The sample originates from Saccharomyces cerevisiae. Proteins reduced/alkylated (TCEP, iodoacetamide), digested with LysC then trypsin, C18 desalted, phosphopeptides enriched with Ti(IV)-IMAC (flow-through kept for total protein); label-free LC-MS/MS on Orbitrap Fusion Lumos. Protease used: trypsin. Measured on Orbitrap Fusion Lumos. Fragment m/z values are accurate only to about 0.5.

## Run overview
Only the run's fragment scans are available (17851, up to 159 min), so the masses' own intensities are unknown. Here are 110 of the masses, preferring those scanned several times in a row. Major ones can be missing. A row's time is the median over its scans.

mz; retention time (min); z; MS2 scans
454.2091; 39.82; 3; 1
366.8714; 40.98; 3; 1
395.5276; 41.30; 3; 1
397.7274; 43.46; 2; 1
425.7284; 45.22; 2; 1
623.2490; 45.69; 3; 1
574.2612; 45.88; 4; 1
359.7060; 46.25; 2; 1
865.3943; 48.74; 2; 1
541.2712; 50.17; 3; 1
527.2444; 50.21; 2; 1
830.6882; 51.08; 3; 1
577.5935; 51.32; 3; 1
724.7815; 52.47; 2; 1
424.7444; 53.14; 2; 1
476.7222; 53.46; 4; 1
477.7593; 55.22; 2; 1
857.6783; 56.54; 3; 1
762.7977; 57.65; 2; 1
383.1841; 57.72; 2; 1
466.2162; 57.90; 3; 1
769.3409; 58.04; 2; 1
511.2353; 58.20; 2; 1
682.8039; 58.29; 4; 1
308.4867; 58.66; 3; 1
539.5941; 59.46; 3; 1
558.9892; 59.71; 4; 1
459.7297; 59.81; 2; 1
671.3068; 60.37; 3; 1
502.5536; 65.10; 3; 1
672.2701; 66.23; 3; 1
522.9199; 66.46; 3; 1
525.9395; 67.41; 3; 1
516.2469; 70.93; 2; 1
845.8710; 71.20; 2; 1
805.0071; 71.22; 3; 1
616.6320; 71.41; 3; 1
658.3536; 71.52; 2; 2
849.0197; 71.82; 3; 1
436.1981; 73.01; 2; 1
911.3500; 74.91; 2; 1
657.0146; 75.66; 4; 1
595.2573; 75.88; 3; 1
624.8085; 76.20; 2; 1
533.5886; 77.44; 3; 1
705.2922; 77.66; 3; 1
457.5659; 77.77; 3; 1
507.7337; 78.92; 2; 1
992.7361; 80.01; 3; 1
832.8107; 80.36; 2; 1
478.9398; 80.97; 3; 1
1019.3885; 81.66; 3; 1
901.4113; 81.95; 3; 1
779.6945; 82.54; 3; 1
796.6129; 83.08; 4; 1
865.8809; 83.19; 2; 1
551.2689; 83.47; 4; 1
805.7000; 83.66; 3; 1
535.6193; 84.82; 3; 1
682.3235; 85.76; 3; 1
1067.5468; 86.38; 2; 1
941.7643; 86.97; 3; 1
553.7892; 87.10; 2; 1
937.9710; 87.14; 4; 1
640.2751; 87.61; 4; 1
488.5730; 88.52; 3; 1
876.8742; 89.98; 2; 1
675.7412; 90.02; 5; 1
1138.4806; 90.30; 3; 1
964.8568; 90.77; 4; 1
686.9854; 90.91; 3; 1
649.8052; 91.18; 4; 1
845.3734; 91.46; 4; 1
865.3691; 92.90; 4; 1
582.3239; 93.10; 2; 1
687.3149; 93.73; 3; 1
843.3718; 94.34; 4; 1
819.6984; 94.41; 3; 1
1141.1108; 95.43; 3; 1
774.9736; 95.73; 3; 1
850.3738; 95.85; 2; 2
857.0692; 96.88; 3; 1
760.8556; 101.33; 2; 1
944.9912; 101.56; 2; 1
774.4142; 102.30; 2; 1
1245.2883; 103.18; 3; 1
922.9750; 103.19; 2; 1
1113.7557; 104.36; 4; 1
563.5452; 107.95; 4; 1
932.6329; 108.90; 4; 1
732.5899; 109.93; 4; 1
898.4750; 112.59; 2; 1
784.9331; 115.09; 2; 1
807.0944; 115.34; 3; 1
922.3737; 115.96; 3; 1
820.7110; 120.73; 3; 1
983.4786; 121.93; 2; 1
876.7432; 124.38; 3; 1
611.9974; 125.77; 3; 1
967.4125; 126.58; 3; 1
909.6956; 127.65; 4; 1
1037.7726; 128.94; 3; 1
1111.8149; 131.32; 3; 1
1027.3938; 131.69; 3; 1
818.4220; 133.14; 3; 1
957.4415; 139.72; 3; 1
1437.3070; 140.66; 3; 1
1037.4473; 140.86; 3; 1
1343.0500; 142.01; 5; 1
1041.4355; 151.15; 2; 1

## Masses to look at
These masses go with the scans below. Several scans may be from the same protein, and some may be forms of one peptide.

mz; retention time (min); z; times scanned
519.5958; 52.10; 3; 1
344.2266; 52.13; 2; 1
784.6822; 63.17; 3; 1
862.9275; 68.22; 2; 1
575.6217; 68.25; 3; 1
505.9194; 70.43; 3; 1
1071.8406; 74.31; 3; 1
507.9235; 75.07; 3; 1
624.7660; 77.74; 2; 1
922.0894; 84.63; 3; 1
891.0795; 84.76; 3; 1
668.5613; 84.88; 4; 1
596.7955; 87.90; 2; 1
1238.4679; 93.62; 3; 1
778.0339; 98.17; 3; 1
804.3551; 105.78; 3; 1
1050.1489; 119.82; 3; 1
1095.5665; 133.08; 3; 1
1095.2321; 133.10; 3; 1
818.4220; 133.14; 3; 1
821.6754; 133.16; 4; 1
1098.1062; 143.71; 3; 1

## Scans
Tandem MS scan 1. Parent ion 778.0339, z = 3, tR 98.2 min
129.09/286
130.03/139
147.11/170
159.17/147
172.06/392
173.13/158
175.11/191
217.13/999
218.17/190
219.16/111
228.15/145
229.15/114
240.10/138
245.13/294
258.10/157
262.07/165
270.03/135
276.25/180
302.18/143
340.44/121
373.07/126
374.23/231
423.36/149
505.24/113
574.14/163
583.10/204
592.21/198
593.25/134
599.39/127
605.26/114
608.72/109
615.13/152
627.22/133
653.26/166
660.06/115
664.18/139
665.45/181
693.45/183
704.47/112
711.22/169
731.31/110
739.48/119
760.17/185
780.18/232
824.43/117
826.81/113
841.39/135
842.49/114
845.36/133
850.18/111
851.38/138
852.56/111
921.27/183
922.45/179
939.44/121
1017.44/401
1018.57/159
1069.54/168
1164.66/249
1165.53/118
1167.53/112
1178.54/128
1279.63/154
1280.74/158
Best hit: RAS(+79.97)DATLGSIDFGDDENIAKR picked at isotope +1 (65%) or RASDAT(+79.97)LGSIDFGDDENIAKR picked at isotope +1 (20%) or RASDATLGS(+79.97)IDFGDDENIAKR picked at isotope +1 (10%)
The fragments leave the site open.
Source protein: Metal resistance protein YCF1 (YCF1, P39109)
Fragment annotation, assuming the first: 175.11 = y1+ | 374.23 = y3+ | 845.36 = y7+ | 423.36 = y7++ | 1017.44 = y9+ | 1164.66 = y10+ | 583.10 = y10++ | 1279.63 = y11+ | 228.15 = b2+ | 939.44 = b9+ | 1167.53 = b11+ | 664.18 = b6-H2O+ | 841.39 = b9-H3PO4+ | 1069.54 = b11-H3PO4+ | 129.09 = a1+ | 1018.57 = y9+ M+1 | 1165.53 = y10+ M+1

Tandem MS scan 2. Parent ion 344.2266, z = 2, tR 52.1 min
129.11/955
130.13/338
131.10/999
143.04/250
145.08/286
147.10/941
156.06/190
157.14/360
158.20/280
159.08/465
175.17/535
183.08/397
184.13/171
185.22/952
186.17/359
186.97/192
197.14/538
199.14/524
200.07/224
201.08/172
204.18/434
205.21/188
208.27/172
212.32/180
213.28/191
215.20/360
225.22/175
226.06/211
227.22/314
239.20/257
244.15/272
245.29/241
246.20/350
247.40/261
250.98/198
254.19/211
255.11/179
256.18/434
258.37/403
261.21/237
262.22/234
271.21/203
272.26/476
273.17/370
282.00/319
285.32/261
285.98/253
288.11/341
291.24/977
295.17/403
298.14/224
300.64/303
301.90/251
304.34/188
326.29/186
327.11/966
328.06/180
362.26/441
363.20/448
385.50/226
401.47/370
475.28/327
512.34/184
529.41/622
Best hit: VLIASGK (90%)
Source protein: Protein transport protein SEC31 (SEC31, P38968)
Fragment annotation: 147.10 = y1+ | 204.18 = y2+ | 291.24 = y3+ | 362.26 = y4+ | 475.28 = y5+ | 213.28 = b2+ | 326.29 = b3+ | 185.22 = a2+

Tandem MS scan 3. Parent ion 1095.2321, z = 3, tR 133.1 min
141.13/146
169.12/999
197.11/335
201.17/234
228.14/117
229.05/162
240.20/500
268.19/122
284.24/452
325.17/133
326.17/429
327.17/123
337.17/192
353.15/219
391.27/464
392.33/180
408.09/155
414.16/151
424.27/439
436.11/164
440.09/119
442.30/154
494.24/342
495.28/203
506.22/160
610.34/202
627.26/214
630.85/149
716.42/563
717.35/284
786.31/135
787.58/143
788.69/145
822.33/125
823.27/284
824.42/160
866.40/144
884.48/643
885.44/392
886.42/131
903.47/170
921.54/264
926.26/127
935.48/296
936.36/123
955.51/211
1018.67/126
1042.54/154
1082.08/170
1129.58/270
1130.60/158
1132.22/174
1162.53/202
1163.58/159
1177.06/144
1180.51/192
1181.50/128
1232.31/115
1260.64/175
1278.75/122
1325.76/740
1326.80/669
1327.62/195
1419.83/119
Best hit: DLEPVKT(+79.97)GGTTVPAAPVSSAPVSSAPAPLDPFK (45%) or DLEPVKTGGT(+79.97)TVPAAPVSSAPVSSAPAPLDPFK (30%) or DLEPVKTGGTT(+79.97)VPAAPVSSAPVSSAPAPLDPFK (10%)
The fragments leave the site open.
Source protein: Actin cytoskeleton-regulatory complex protein SLA1 (SLA1, P32790)
Fragment annotation, assuming the first: 391.27 = y3+ | 506.22 = y4+ | 716.42 = y6+ | 787.58 = y7+ | 884.48 = y8+ | 955.51 = y9+ | 1042.54 = y10+ | 1129.58 = y11+ | 1325.76 = y13+ | 786.31 = y16++ | 229.05 = b2+ | 1278.75 = b12+ | 903.47 = b8-NH3+ | 1162.53 = b11-NH3+ | 1260.64 = b12-H2O+ | 1419.83 = b15-H3PO4+ | 935.48 = b19-H2O++ | 201.17 = a2+ | 717.35 = y6+ M+1 | 885.44 = y8+ M+1 | 1130.60 = y11+ M+1 | 1163.58 = b11-NH3+ M+1 | 1326.80 = y13+ M+1

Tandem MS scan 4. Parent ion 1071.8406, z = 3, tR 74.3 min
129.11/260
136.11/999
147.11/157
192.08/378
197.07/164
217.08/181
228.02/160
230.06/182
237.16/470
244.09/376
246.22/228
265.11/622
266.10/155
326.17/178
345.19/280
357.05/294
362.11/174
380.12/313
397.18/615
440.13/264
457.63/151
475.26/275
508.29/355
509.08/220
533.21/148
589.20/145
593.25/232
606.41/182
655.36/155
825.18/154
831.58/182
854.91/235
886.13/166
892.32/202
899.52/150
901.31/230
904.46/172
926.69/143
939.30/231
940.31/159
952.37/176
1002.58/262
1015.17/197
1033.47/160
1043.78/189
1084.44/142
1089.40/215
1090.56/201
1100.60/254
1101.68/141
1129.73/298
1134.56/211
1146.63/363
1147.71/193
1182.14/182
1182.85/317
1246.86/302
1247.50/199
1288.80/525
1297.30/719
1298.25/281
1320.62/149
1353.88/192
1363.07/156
Best hit: YTDQITEYNNNRIENAQGSGNNQNTQVK (99%)
Source protein: tRNA ligase (TRL1, P09880)
Fragment annotation: 147.11 = y1+ | 246.22 = y2+ | 475.26 = y4+ | 589.20 = y5+ | 1002.58 = y9+ | 1089.40 = y10+ | 1146.63 = y11+ | 1043.78 = y19++ | 1182.14 = y21++ | 1246.86 = y22++ | 1297.30 = y23++ | 1353.88 = y24++ | 265.11 = b2+ | 380.12 = b3+ | 508.29 = b4+ | 129.11 = y1-H2O+ | 237.16 = a2+ | 831.58 = y7+ or y22+++ | 1100.60 = y20++ or a9+ | 136.11 = imm. Y | 1147.71 = y11+ M+1

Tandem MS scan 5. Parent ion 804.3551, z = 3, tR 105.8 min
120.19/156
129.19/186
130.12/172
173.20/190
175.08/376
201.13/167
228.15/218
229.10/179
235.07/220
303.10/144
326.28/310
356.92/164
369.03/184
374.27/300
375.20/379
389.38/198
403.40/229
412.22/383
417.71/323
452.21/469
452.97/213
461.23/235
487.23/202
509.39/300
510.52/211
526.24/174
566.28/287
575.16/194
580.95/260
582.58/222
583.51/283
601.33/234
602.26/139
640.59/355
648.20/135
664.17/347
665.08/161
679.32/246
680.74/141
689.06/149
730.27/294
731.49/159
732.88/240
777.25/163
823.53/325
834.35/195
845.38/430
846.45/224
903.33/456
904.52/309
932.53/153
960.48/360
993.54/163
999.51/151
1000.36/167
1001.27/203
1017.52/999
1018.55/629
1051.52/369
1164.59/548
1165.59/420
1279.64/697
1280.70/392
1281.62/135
Best hit: RAS(+79.97)DAT(+79.97)LGSIDFGDDENIAKR (98%)
Source protein: Metal resistance protein YCF1 (YCF1, P39109)
Fragment annotation: 175.08 = y1+ | 303.10 = y2+ | 374.27 = y3+ | 487.23 = y4+ | 601.33 = y5+ | 845.38 = y7+ | 960.48 = y8+ | 1017.52 = y9+ | 509.39 = y9++ | 1164.59 = y10+ | 1279.64 = y11+ | 640.59 = y11++ | 228.15 = b2+ | 999.51 = y9-H2O+ | 412.22 = b4-H3PO4+ | 664.17 = b6-H3PO4+ | 777.25 = b7-H3PO4+ | 389.38 = b7-H3PO4++ | 834.35 = b8-H3PO4+ | 417.71 = b8-H3PO4++ | 1001.27 = b9-H2O+ | 461.23 = b9-H3PO4++ | 575.16 = b11-H3PO4++ | 129.19 = a1+ | 120.19 = imm. F | 665.08 = b6-H3PO4+ M+1 | 846.45 = y7+ M+1 | 1018.55 = y9+ M+1 | 1165.59 = y10+ M+1 | 1280.70 = y11+ M+1

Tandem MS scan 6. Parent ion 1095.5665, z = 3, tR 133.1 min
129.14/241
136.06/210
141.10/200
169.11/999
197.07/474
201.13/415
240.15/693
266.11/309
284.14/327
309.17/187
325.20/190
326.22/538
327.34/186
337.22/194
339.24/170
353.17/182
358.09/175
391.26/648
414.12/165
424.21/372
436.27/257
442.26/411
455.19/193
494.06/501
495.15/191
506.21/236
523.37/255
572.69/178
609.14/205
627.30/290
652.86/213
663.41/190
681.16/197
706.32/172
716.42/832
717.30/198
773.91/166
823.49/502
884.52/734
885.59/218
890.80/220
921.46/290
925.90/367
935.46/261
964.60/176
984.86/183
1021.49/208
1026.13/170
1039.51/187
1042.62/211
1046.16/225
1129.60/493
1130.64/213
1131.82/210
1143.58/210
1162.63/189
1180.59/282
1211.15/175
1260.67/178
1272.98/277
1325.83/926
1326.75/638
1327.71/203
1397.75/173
Best hit: DLEPVKTGGTT(+79.97)VPAAPVSSAPVSSAPAPLDPFK picked at isotope +1 (30%) or DLEPVKTGGT(+79.97)TVPAAPVSSAPVSSAPAPLDPFK picked at isotope +1 (30%) or DLEPVKT(+79.97)GGTTVPAAPVSSAPVSSAPAPLDPFK picked at isotope +1 (20%)
The fragments leave the site open.
Source protein: Actin cytoskeleton-regulatory complex protein SLA1 (SLA1, P32790)
Fragment annotation, assuming the first: 391.26 = y3+ | 506.21 = y4+ | 716.42 = y6+ | 884.52 = y8+ | 1042.62 = y10+ | 1129.60 = y11+ | 1325.83 = y13+ | 663.41 = y13++ | 1143.58 = y23++ | 358.09 = b3+ | 455.19 = b4+ | 129.14 = y1-H2O+ | 823.49 = b8-NH3+ | 1180.59 = b12-H3PO4+ | 1260.67 = b12-H2O+ | 935.46 = b19-H2O++ | 201.13 = a2+ | 717.30 = y6+ M+1 | 885.59 = y8+ M+1 | 1130.64 = y11+ M+1 | 1326.75 = y13+ M+1

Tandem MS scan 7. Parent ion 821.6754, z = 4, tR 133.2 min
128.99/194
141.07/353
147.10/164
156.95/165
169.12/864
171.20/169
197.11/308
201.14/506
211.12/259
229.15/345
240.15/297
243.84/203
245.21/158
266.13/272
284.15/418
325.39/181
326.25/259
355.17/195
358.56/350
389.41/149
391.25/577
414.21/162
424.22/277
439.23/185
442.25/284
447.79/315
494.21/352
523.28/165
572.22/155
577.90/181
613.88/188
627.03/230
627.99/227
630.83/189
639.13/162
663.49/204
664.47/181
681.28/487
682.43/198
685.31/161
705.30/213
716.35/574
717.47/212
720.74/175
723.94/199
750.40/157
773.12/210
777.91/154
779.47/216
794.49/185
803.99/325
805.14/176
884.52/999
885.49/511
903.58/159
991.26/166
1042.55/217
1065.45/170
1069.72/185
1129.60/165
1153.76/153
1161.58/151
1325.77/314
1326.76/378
Best hit: DLEPVKT(+79.97)GGTTVPAAPVSSAPVSSAPAPLDPFK (40%) or DLEPVKTGGT(+79.97)TVPAAPVSSAPVSSAPAPLDPFK (25%) or DLEPVKTGGTT(+79.97)VPAAPVSSAPVSSAPAPLDPFK (20%)
The fragments leave the site open.
Source protein: Actin cytoskeleton-regulatory complex protein SLA1 (SLA1, P32790)
Fragment annotation, assuming the first: 147.10 = y1+ | 391.25 = y3+ | 716.35 = y6+ | 884.52 = y8+ | 1042.55 = y10+ | 1129.60 = y11+ | 1325.77 = y13+ | 663.49 = y13++ | 229.15 = b2+ | 723.94 = b14++ | 211.12 = b2-H2O+ | 1161.58 = b11-H2O+ | 201.14 = a2+ | 717.47 = y6+ M+1 | 885.49 = y8+ M+1

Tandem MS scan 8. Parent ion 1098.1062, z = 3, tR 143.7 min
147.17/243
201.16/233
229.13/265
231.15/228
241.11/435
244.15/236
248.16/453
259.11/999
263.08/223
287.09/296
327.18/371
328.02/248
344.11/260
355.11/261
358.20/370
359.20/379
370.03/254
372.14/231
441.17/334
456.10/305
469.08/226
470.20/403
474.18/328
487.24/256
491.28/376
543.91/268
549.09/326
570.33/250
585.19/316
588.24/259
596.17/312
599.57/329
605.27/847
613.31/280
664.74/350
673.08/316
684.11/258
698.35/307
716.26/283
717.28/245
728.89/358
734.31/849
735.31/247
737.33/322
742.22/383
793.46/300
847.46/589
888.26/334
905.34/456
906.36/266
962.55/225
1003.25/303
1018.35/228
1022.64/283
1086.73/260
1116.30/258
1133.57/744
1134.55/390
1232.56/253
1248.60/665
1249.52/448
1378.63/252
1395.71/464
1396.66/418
Best hit: SGNIS(+79.97)GDEYLS(+79.97)QEEEVFDGNDIENNETK (90%)
Source protein: Transcription initiation factor IIF subunit beta (TFG2, P41896)
Fragment annotation: 147.17 = y1+ | 248.16 = y2+ | 491.28 = y4+ | 605.27 = y5+ | 734.31 = y6+ | 847.46 = y7+ | 962.55 = y8+ | 1133.57 = y10+ | 1248.60 = y11+ | 1395.71 = y12+ | 698.35 = y12++ | 259.11 = b3+ | 372.14 = b4+ | 596.17 = b6+ | 1003.25 = b9+ | 588.24 = y5-NH3+ | 716.26 = y6-H2O+ | 1378.63 = y12-NH3+ | 241.11 = b3-H2O+ | 355.11 = b4-NH3+ | 441.17 = b5-H3PO4+ | 613.31 = b7-H3PO4+ | 905.34 = b9-H3PO4+ | 231.15 = a3+ or y2-NH3+ | 735.31 = y6+ M+1 | 906.36 = b9-H3PO4+ M+1 | 1134.55 = y10+ M+1 | 1249.52 = y11+ M+1 | 1396.66 = y12+ M+1

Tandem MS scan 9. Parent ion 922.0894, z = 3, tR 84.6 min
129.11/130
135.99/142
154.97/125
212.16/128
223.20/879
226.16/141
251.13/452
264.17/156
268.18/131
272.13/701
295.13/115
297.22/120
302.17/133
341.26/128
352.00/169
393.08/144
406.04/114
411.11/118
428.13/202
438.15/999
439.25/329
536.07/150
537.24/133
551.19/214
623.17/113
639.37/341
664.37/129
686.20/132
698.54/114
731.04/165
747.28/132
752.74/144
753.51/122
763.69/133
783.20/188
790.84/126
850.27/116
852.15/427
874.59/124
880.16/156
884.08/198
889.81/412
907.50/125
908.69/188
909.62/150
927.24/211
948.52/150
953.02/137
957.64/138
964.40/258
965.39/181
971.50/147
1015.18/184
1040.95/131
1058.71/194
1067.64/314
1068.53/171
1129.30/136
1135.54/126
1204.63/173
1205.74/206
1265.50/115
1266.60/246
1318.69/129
Best hit: HIC(+57.02)NNPNNPQC(+57.02)LHC(+57.02)GSVIIPS(+79.97)PR (99%)
Source protein: Type 2A phosphatase activator TIP41 (TIP41, Q12199)
Fragment annotation: 272.13 = y2+ | 948.52 = y8+ | 1015.18 = y17++ | 251.13 = b2+ | 411.11 = b3+ | 850.27 = b7+ | 964.40 = b8+ | 1058.71 = b18++ | 341.26 = y3-H3PO4+ | 438.15 = y4-H3PO4+ | 664.37 = y6-H3PO4+ | 907.50 = y9-H3PO4+ | 1067.64 = y10-H3PO4+ | 1204.63 = y11-H3PO4+ | 393.08 = b3-H2O+ | 223.20 = a2+ | 536.07 = y4+ or y14-H3PO4+++ | 639.37 = b5+ or y16+++ | 852.15 = y15-H3PO4++ or y14++ | 889.81 = p-H3PO4+++ | 965.39 = b8+ M+1 | 1068.53 = y10-H3PO4+ M+1

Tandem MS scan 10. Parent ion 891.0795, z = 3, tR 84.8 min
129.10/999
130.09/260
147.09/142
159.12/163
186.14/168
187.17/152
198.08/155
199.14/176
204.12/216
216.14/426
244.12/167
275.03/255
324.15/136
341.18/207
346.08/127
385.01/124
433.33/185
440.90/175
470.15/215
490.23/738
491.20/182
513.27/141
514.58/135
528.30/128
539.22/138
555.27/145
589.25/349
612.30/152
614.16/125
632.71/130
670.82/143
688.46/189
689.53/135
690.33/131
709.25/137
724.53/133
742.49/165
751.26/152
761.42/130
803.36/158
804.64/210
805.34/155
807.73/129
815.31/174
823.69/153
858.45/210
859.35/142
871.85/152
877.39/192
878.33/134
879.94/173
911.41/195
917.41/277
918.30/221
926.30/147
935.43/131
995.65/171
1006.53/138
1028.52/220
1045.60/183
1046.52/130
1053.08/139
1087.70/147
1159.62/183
Best hit: SKS(+79.97)NANASWKDDELQNDVVGSAAGK (85%) or SKSNANAS(+79.97)WKDDELQNDVVGSAAGK (10%)
The fragments leave the site open.
Source protein: Actin cytoskeleton-regulatory complex protein SLA1 (SLA1, P32790)
Fragment annotation, assuming the first: 147.09 = y1+ | 204.12 = y2+ | 275.03 = y3+ | 346.08 = y4+ | 433.33 = y5+ | 490.23 = y6+ | 589.25 = y7+ | 688.46 = y8+ | 803.36 = y9+ | 917.41 = y10+ | 1045.60 = y11+ | 995.65 = y19++ | 216.14 = b2+ | 129.10 = y1-H2O+ | 186.14 = y2-H2O+ | 1028.52 = y11-NH3+ | 198.08 = b2-H2O+ | 199.14 = b2-NH3+ | 470.15 = b5-H3PO4+ | 823.69 = y16++ or b23+++ | 858.45 = p-H3PO4+++ | 159.12 = imm. W | 491.20 = y6+ M+1 | 1046.52 = y11+ M+1

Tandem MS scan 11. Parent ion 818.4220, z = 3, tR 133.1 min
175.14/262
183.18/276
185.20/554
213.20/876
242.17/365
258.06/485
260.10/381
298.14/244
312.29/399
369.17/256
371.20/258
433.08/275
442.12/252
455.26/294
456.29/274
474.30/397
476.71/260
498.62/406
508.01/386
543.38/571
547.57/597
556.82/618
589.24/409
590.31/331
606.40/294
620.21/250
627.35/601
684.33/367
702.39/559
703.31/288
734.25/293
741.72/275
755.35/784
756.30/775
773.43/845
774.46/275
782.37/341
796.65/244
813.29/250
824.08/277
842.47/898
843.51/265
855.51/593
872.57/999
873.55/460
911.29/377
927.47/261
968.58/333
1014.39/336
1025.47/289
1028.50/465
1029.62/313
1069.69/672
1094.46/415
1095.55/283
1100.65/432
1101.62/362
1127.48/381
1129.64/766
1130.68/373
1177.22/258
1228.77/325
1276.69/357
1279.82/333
Best hit: RTQS(+79.97)TQENSLQEVVAIDTLLK (70%) or RTQST(+79.97)QENSLQEVVAIDTLLK (25%) or RT(+79.97)QSTQENSLQEVVAIDTLLK (5%)
The fragments leave the site open.
Source protein: Suppressor of rad53 lethality (SRL3, A7A050)
Fragment annotation, assuming the first: 260.10 = y2+ | 474.30 = y4+ | 589.24 = y5+ | 702.39 = y6+ | 773.43 = y7+ | 872.57 = y8+ | 1100.65 = y10+ | 1228.77 = y11+ | 258.06 = b2+ | 782.37 = b6+ | 911.29 = b7+ | 556.82 = b9++ | 741.72 = b12++ | 242.17 = y2-H2O+ | 369.17 = b3-NH3+ | 455.26 = b4-H3PO4+ | 684.33 = b6-H3PO4+ | 813.29 = b7-H3PO4+ | 927.47 = b8-H3PO4+ | 1014.39 = b9-H3PO4+ | 1127.48 = b10-H3PO4+ | 1025.47 = b8+ or y18-H2O++ | 703.31 = y6+ M+1 | 774.46 = y7+ M+1 | 873.55 = y8+ M+1 | 1101.62 = y10+ M+1

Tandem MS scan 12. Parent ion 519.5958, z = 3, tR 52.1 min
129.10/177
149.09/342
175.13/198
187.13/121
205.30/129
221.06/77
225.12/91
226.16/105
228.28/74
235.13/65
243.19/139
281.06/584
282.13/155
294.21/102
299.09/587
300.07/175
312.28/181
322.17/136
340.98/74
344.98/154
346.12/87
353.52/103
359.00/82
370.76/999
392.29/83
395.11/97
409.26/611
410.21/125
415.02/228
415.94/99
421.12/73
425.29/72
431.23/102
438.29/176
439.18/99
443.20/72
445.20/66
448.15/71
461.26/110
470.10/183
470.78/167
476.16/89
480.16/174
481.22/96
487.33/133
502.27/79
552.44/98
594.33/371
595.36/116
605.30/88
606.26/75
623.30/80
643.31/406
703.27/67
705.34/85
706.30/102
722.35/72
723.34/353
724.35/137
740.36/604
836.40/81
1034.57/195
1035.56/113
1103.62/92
Best hit: INKS(+79.97)PTIENAPHR (95%)
Source protein: Uncharacterized transcriptional regulatory protein YLL054C (YLL054C, Q12244)
Fragment annotation: 175.13 = y1+ | 409.26 = y3+ | 205.30 = y3++ | 480.16 = y4+ | 594.33 = y5+ | 723.34 = y6+ | 836.40 = y7+ | 1034.57 = y9+ | 722.35 = y12++ | 228.28 = b2+ | 294.21 = y2-H2O+ | 705.34 = y6-H2O+ | 706.30 = y6-NH3+ | 1103.62 = y10-H3PO4+ | 552.44 = y10-H3PO4++ | 425.29 = b4-H3PO4+ | 703.27 = b6-H2O+ | 643.31 = b12-H3PO4++ | 312.28 = y2+ or b6-H3PO4++ | 623.30 = b11++ or b6-H3PO4+ | 487.33 = p-H3PO4+++ | 410.21 = y3+ M+1 | 595.36 = y5+ M+1 | 724.35 = y6+ M+1 | 1035.56 = y9+ M+1

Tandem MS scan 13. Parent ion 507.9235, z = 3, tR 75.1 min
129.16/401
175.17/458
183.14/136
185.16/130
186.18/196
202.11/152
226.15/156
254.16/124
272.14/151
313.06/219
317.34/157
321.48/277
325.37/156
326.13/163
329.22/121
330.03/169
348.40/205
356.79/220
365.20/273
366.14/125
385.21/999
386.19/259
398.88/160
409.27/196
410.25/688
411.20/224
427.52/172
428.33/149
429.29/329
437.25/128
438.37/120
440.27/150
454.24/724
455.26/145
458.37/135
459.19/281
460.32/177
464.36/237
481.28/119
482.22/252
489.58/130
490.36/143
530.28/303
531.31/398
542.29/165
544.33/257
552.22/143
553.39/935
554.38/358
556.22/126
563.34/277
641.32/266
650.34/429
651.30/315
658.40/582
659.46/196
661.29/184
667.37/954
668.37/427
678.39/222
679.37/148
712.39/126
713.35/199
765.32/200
Best hit: SNKVDNVNVS(+79.97)PLR (99%)
Source protein: Suppressor of rad53 lethality (SRL3, A7A050)
Fragment annotation: 175.17 = y1+ | 385.21 = y3+ | 552.22 = y4+ | 765.32 = y6+ | 202.11 = b2+ | 429.29 = b4+ | 544.33 = b5+ | 658.40 = b6+ | 454.24 = y4-H3PO4+ | 553.39 = y5-H3PO4+ | 386.19 = y3+ M+1 | 455.26 = y4-H3PO4+ M+1 | 554.38 = y5-H3PO4+ M+1 | 659.46 = b6+ M+1

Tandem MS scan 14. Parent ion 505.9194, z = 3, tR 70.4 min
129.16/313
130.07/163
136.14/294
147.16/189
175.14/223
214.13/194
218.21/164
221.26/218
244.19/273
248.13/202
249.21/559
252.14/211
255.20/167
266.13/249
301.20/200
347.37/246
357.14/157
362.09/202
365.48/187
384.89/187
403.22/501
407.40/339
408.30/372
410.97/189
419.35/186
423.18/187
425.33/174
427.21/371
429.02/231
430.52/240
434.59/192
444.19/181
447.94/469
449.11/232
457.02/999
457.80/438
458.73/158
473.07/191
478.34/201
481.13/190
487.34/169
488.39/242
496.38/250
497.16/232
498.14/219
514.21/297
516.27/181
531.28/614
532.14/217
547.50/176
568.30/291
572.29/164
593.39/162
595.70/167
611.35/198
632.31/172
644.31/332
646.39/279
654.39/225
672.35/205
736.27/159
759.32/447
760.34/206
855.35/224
Best hit: QHYSLQDLQNNR (99%)
Source protein: Importin subunit beta-2 (KAP104, P38217)
Fragment annotation: 175.14 = y1+ | 403.22 = y3+ | 531.28 = y4+ | 644.31 = y5+ | 759.32 = y6+ | 444.19 = y7++ | 266.13 = b2+ | 516.27 = b4+ | 514.21 = y4-NH3+ | 248.13 = b2-H2O+ | 136.14 = imm. Y | 532.14 = y4+ M+1 | 760.34 = y6+ M+1

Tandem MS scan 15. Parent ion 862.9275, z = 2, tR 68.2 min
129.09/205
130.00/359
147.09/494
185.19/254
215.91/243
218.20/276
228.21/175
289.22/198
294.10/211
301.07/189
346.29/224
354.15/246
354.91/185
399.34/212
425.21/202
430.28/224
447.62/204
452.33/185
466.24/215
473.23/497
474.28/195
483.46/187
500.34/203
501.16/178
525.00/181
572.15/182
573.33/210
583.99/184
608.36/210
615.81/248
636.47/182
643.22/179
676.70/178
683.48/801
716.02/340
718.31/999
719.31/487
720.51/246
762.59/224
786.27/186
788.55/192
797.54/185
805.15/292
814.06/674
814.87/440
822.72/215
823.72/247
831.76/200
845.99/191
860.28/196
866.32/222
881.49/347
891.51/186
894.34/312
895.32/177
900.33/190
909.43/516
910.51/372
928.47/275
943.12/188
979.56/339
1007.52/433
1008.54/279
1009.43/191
Best hit: GGRT(+79.97)ASGNIIPSSTGAAK (60%) or GGRTAS(+79.97)GNIIPSSTGAAK (40%)
The fragments leave the site open.
Source protein: Glyceraldehyde-3-phosphate dehydrogenase 3 (TDH3, P00359) (or a close relative)
Fragment annotation, assuming the first: 147.09 = y1+ | 218.20 = y2+ | 289.22 = y3+ | 346.29 = y4+ | 718.31 = y8+ | 473.23 = y10++ | 894.34 = b9+ | 1007.52 = b10+ | 129.09 = y1-H2O+ | 354.15 = b4-H3PO4+ | 425.21 = b5-H3PO4+ | 909.43 = b10-H3PO4+ | 866.32 = a9+ | 814.06 = p-H3PO4++ | 719.31 = y8+ M+1 | 895.32 = b9+ M+1 | 910.51 = b10-H3PO4+ M+1 | 1008.54 = b10+ M+1

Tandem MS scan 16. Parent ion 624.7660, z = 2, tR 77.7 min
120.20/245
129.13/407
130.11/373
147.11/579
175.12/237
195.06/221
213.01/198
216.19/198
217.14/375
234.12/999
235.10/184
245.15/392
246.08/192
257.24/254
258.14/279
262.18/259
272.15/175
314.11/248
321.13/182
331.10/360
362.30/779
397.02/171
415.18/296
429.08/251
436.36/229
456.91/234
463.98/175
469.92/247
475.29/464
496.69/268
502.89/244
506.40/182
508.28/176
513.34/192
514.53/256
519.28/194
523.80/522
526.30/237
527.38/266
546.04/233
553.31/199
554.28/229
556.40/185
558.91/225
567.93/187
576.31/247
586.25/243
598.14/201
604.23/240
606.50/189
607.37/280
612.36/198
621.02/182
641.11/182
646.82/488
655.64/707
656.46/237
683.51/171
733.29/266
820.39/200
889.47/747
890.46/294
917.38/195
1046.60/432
Best hit: NFS(+79.97)SEELSQK (95%)
Source protein: Metal resistance protein YCF1 (YCF1, P39109)
Fragment annotation: 147.11 = y1+ | 362.30 = y3+ | 475.29 = y4+ | 604.23 = y5+ | 733.29 = y6+ | 820.39 = y7+ | 567.93 = y9++ | 262.18 = b2+ | 429.08 = b3+ | 129.13 = y1-H2O+ | 257.24 = y2-H2O+ | 258.14 = y2-NH3+ | 889.47 = y8-H3PO4+ | 245.15 = b2-NH3+ | 331.10 = b3-H3PO4+ | 234.12 = a2+ | 120.20 = imm. F | 890.46 = y8-H3PO4+ M+1

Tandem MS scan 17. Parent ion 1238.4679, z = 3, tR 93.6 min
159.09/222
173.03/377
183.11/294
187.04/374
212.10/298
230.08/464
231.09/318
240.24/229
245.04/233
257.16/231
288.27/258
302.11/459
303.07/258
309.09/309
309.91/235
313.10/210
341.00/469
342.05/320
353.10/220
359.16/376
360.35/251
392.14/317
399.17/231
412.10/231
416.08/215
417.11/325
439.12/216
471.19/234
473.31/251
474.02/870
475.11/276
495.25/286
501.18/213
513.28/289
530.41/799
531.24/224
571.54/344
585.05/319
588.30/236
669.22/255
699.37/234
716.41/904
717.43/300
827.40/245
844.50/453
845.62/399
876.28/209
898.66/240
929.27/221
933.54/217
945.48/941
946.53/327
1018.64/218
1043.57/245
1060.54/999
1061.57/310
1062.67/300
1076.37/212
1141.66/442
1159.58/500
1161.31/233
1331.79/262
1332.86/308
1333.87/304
Best hit: EAGN(+0.98)GEDADDNEDDDDDDDDEDGDVDTQWNLRK (75%) or EAGNGEDADDNEDDDDDDDDEDGDVDTQWNLRK picked at isotope +1 (5%) or EAGNGEDADDN(+0.98)EDDDDDDDDEDGDVDTQWNLRK (5%)
Source protein: Importin subunit beta-2 (KAP104, P38217)
Fragment annotation, assuming the first: 530.41 = y4+ | 716.41 = y5+ | 844.50 = y6+ | 945.48 = y7+ | 473.31 = y7++ | 1060.54 = y8+ | 1159.58 = y9+ | 1331.79 = y11+ | 1018.64 = y17++ | 1076.37 = y18++ | 399.17 = y3-NH3+ | 513.28 = y4-NH3+ | 699.37 = y5-NH3+ | 827.40 = y6-NH3+ | 1043.57 = y8-NH3+ | 183.11 = b2-H2O+ | 412.10 = b5-H2O+ | 173.03 = a2+ | 230.08 = a3+ | 159.09 = imm. W | 531.24 = y4+ M+1 | 717.43 = y5+ M+1 | 946.53 = y7+ M+1 | 1061.57 = y8+ M+1

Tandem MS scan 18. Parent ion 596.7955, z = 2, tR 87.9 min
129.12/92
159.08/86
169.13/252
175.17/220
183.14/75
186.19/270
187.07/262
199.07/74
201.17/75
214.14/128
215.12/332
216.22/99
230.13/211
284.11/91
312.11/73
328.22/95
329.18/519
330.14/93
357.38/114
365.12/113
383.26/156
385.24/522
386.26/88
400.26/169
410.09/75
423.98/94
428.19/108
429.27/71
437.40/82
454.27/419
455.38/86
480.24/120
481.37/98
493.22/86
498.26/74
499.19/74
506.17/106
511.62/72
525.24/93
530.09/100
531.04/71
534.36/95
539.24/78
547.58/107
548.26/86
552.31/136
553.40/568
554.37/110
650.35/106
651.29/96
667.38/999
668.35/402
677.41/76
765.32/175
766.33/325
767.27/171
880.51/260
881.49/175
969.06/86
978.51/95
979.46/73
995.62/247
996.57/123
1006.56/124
Compared with scan 13, the neutral mass is about 329.17 Da lighter. Shared peaks include scan 13's y1+, y3+, y4+ and y6+. Moved by the same mass: that scan's b5+ to 215.12 (b2+ here), b6+ to 329.18 (b3+ here).
Best hit: VDNVNVS(+79.97)PLR (99%)
Source protein: Suppressor of rad53 lethality (SRL3, A7A050)
Fragment annotation: 175.17 = y1+ | 385.24 = y3+ | 552.31 = y4+ | 765.32 = y6+ | 383.26 = y6++ | 978.51 = y8+ | 215.12 = b2+ | 329.18 = b3+ | 428.19 = b4+ | 454.27 = y4-H3PO4+ | 553.40 = y5-H3PO4+ | 667.38 = y6-H3PO4+ | 880.51 = y8-H3PO4+ | 995.62 = y9-H3PO4+ | 498.26 = y9-H3PO4++ | 312.11 = b3-NH3+ | 410.09 = b4-H2O+ | 525.24 = b5-NH3+ | 400.26 = a4+ | 386.26 = y3+ M+1 | 455.38 = y4-H3PO4+ M+1 | 554.37 = y5-H3PO4+ M+1 | 668.35 = y6-H3PO4+ M+1 | 881.49 = y8-H3PO4+ M+1 | 979.46 = y8+ M+1 | 996.57 = y9-H3PO4+ M+1

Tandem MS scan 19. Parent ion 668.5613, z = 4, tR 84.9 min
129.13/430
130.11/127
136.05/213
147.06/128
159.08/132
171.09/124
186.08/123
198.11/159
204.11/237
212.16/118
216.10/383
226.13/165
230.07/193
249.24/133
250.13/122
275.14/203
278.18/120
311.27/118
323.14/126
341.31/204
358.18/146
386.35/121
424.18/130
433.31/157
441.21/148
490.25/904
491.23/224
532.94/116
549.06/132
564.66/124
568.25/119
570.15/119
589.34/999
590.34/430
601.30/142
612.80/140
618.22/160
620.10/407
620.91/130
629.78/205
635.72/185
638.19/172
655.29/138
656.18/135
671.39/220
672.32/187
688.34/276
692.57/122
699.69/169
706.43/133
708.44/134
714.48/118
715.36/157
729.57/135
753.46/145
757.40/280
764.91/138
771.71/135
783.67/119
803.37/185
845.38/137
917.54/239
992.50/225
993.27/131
The same neutral mass as scan 10, at another charge and at about the same time. The peaks in common include scan 10's y2+, y3+, y5+, y6+, y7+, y8+, y9+ and y10+.
Best hit: SKS(+79.97)NANASWKDDELQNDVVGSAAGK (80%) or S(+79.97)KSNANASWKDDELQNDVVGSAAGK (15%)
The fragments leave the site open.
Source protein: Actin cytoskeleton-regulatory complex protein SLA1 (SLA1, P32790)
Fragment annotation, assuming the first: 147.06 = y1+ | 204.11 = y2+ | 275.14 = y3+ | 433.31 = y5+ | 490.25 = y6+ | 589.34 = y7+ | 688.34 = y8+ | 803.37 = y9+ | 917.54 = y10+ | 216.10 = b2+ | 249.24 = b4++ | 568.25 = b5+ | 757.40 = b13++ | 992.50 = b17++ | 129.13 = y1-H2O+ | 186.08 = y2-H2O+ | 671.39 = y8-NH3+ | 198.11 = b2-H2O+ | 655.29 = b7-H3PO4+ | 708.44 = b13-H3PO4++ | 764.91 = b14-H3PO4++ | 159.08 = imm. W | 491.23 = y6+ M+1 | 590.34 = y7+ M+1

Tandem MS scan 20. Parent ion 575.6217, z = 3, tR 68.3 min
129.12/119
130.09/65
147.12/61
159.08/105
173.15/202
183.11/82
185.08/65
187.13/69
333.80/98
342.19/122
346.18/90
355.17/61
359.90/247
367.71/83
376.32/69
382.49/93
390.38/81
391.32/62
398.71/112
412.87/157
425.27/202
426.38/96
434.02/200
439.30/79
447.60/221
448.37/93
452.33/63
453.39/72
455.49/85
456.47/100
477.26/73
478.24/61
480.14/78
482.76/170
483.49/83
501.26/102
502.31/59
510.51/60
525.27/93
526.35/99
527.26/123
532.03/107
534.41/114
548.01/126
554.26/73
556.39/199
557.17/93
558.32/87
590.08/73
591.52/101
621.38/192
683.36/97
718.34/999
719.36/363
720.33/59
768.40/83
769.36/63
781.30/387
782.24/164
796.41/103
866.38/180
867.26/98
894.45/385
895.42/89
Best hit: GGRTAS(+79.97)GNIIPSSTGAAK (55%) or GGRT(+79.97)ASGNIIPSSTGAAK (45%)
The fragments leave the site open.
Source protein: Glyceraldehyde-3-phosphate dehydrogenase 3 (TDH3, P00359) (or a close relative)
Fragment annotation, assuming the first: 147.12 = y1+ | 346.18 = y4+ | 534.41 = y6+ | 621.38 = y7+ | 718.34 = y8+ | 359.90 = y8++ | 781.30 = b8+ | 894.45 = b9+ | 129.12 = y1-H2O+ | 355.17 = b4-NH3+ | 425.27 = b5-H2O+ | 683.36 = b8-H3PO4+ | 342.19 = b8-H3PO4++ | 796.41 = b9-H3PO4+ | 398.71 = b9-H3PO4++ | 455.49 = b10-H3PO4++ | 447.60 = b9++ or y5+ | 719.36 = y8+ M+1 | 782.24 = b8+ M+1 | 895.42 = b9+ M+1

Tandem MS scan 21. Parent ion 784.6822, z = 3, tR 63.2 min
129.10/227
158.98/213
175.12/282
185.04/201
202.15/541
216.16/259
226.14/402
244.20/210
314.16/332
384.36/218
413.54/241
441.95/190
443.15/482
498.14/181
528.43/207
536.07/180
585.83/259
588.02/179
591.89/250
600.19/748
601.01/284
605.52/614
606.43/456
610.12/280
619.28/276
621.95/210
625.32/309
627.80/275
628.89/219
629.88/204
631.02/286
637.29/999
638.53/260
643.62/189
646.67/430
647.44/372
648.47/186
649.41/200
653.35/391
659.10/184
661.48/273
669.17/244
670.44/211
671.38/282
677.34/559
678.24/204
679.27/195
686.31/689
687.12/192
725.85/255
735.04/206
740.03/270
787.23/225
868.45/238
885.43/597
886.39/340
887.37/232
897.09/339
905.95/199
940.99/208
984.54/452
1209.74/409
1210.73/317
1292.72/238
Best hit: SNENTTESVT(+79.97)PQVTNEQHTR (90%) or SNENTTES(+79.97)VTPQVTNEQHTR (5%)
The fragments leave the site open.
Source protein: Phosphatidylinositol 4,5-bisphosphate-binding protein SLM2 (SLM2, P53955)
Fragment annotation, assuming the first: 175.12 = y1+ | 670.44 = y5+ | 885.43 = y7+ | 984.54 = y8+ | 1209.74 = y10+ | 605.52 = y10++ | 202.15 = b2+ | 653.35 = y5-NH3+ | 868.45 = y7-NH3+ | 1292.72 = y11-H3PO4+ | 740.03 = y13-H3PO4++ | 185.04 = b2-NH3+ | 314.16 = b3-NH3+ | 619.28 = a6+ | 886.39 = y7+ M+1 | 1210.73 = y10+ M+1

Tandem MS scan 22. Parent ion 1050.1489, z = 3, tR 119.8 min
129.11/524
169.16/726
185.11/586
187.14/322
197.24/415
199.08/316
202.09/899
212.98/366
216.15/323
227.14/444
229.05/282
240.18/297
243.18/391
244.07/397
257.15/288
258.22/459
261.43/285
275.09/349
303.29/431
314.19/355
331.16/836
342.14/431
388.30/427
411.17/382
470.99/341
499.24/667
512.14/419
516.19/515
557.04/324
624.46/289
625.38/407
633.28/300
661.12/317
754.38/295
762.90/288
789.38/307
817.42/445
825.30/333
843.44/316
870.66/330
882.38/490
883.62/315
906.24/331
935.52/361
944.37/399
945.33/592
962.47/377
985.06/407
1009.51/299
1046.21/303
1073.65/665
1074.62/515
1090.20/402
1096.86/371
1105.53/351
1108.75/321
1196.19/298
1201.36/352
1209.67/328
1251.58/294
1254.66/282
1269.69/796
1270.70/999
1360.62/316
Best hit: SNEFGDSSES(+79.97)SVRESSIPVEGELEQLQK picked at isotope +1 (20%) or SNEFGDSS(+79.97)ESSVRESSIPVEGELEQLQK picked at isotope +1 (20%) or SNEFGDSSESS(+79.97)VRESSIPVEGELEQLQK picked at isotope +1 (15%) or SNEFGDS(+79.97)SESSVRESSIPVEGELEQLQK picked at isotope +1 (10%)
The fragments leave the site open.
Source protein: Metal resistance protein YCF1 (YCF1, P39109), if the peptide is right
Fragment annotation, assuming the first: 275.09 = y2+ | 388.30 = y3+ | 516.19 = y4+ | 944.37 = y8+ | 1073.65 = y9+ | 1269.69 = y11+ | 843.44 = y15++ | 202.09 = b2+ | 331.16 = b3+ | 129.11 = y1-H2O+ | 257.15 = y2-H2O+ | 1251.58 = y11-H2O+ | 1074.62 = y9+ M+1

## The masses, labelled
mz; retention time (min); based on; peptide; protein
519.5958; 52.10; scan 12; INKS(+79.97)PTIENAPHR; YLL054C
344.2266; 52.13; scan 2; VLIASGK; SEC31
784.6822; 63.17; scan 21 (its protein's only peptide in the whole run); SNENTTESVT(+79.97)PQVTNEQHTR (site uncertain); SLM2 (rests on one peptide)
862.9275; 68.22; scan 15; GGRT(+79.97)ASGNIIPSSTGAAK (site uncertain); TDH3 (or a close relative)
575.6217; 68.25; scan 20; GGRTAS(+79.97)GNIIPSSTGAAK (site uncertain); TDH3 (or a close relative)
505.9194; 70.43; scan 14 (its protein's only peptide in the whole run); QHYSLQDLQNNR; KAP104 (rests on one peptide)
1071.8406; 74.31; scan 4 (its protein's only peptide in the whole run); YTDQITEYNNNRIENAQGSGNNQNTQVK; TRL1 (rests on one peptide)
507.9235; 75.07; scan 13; SNKVDNVNVS(+79.97)PLR; SRL3
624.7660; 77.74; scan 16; NFS(+79.97)SEELSQK; YCF1
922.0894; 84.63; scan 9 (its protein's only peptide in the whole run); HIC(+57.02)NNPNNPQC(+57.02)LHC(+57.02)GSVIIPS(+79.97)PR; TIP41 (rests on one peptide)
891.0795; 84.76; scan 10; SKS(+79.97)NANASWKDDELQNDVVGSAAGK (site uncertain); SLA1
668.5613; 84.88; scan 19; SKS(+79.97)NANASWKDDELQNDVVGSAAGK (site uncertain); SLA1
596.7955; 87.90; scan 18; VDNVNVS(+79.97)PLR; SRL3
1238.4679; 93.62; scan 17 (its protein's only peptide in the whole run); EAGN(+0.98)GEDADDNEDDDDDDDDEDGDVDTQWNLRK (modification uncertain); KAP104 (rests on one peptide)
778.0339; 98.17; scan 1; RAS(+79.97)DATLGSIDFGDDENIAKR picked at isotope +1 (site uncertain); YCF1
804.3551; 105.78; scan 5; RAS(+79.97)DAT(+79.97)LGSIDFGDDENIAKR; YCF1
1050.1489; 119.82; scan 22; SNEFGDSSES(+79.97)SVRESSIPVEGELEQLQK picked at isotope +1 (only a guess); YCF1, if the peptide is right
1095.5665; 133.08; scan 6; DLEPVKTGGTT(+79.97)VPAAPVSSAPVSSAPAPLDPFK picked at isotope +1 (site uncertain); SLA1
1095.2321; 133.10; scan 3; DLEPVKT(+79.97)GGTTVPAAPVSSAPVSSAPAPLDPFK (site uncertain); SLA1
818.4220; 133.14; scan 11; RTQS(+79.97)TQENSLQEVVAIDTLLK (site uncertain); SRL3
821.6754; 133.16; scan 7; DLEPVKT(+79.97)GGTTVPAAPVSSAPVSSAPAPLDPFK (site uncertain); SLA1
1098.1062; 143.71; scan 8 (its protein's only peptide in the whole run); SGNIS(+79.97)GDEYLS(+79.97)QEEEVFDGNDIENNETK; TFG2 (rests on one peptide)

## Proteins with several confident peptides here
- Scans 1, 5 and 16: 2 peptides of Metal resistance protein YCF1 (YCF1, P39109). These scans cover residues 249-258 and 906-926 of its 1515 residues. Scan 22 may belong here too.
- Scans 3, 6, 7, 10 and 19: 2 peptides of Actin cytoskeleton-regulatory complex protein SLA1 (SLA1, P32790). These scans cover residues 447-471 and 825-857 of its 1244 residues.
- Scans 11, 13 and 18: 3 peptides of Suppressor of rad53 lethality (SRL3, A7A050). These scans cover residues 203-215 and 221-241 of its 246 residues.
- Scans 14 and 17: 2 peptides of Importin subunit beta-2 (KAP104, P38217). These scans cover residues 65-76 and 369-401 of its 918 residues.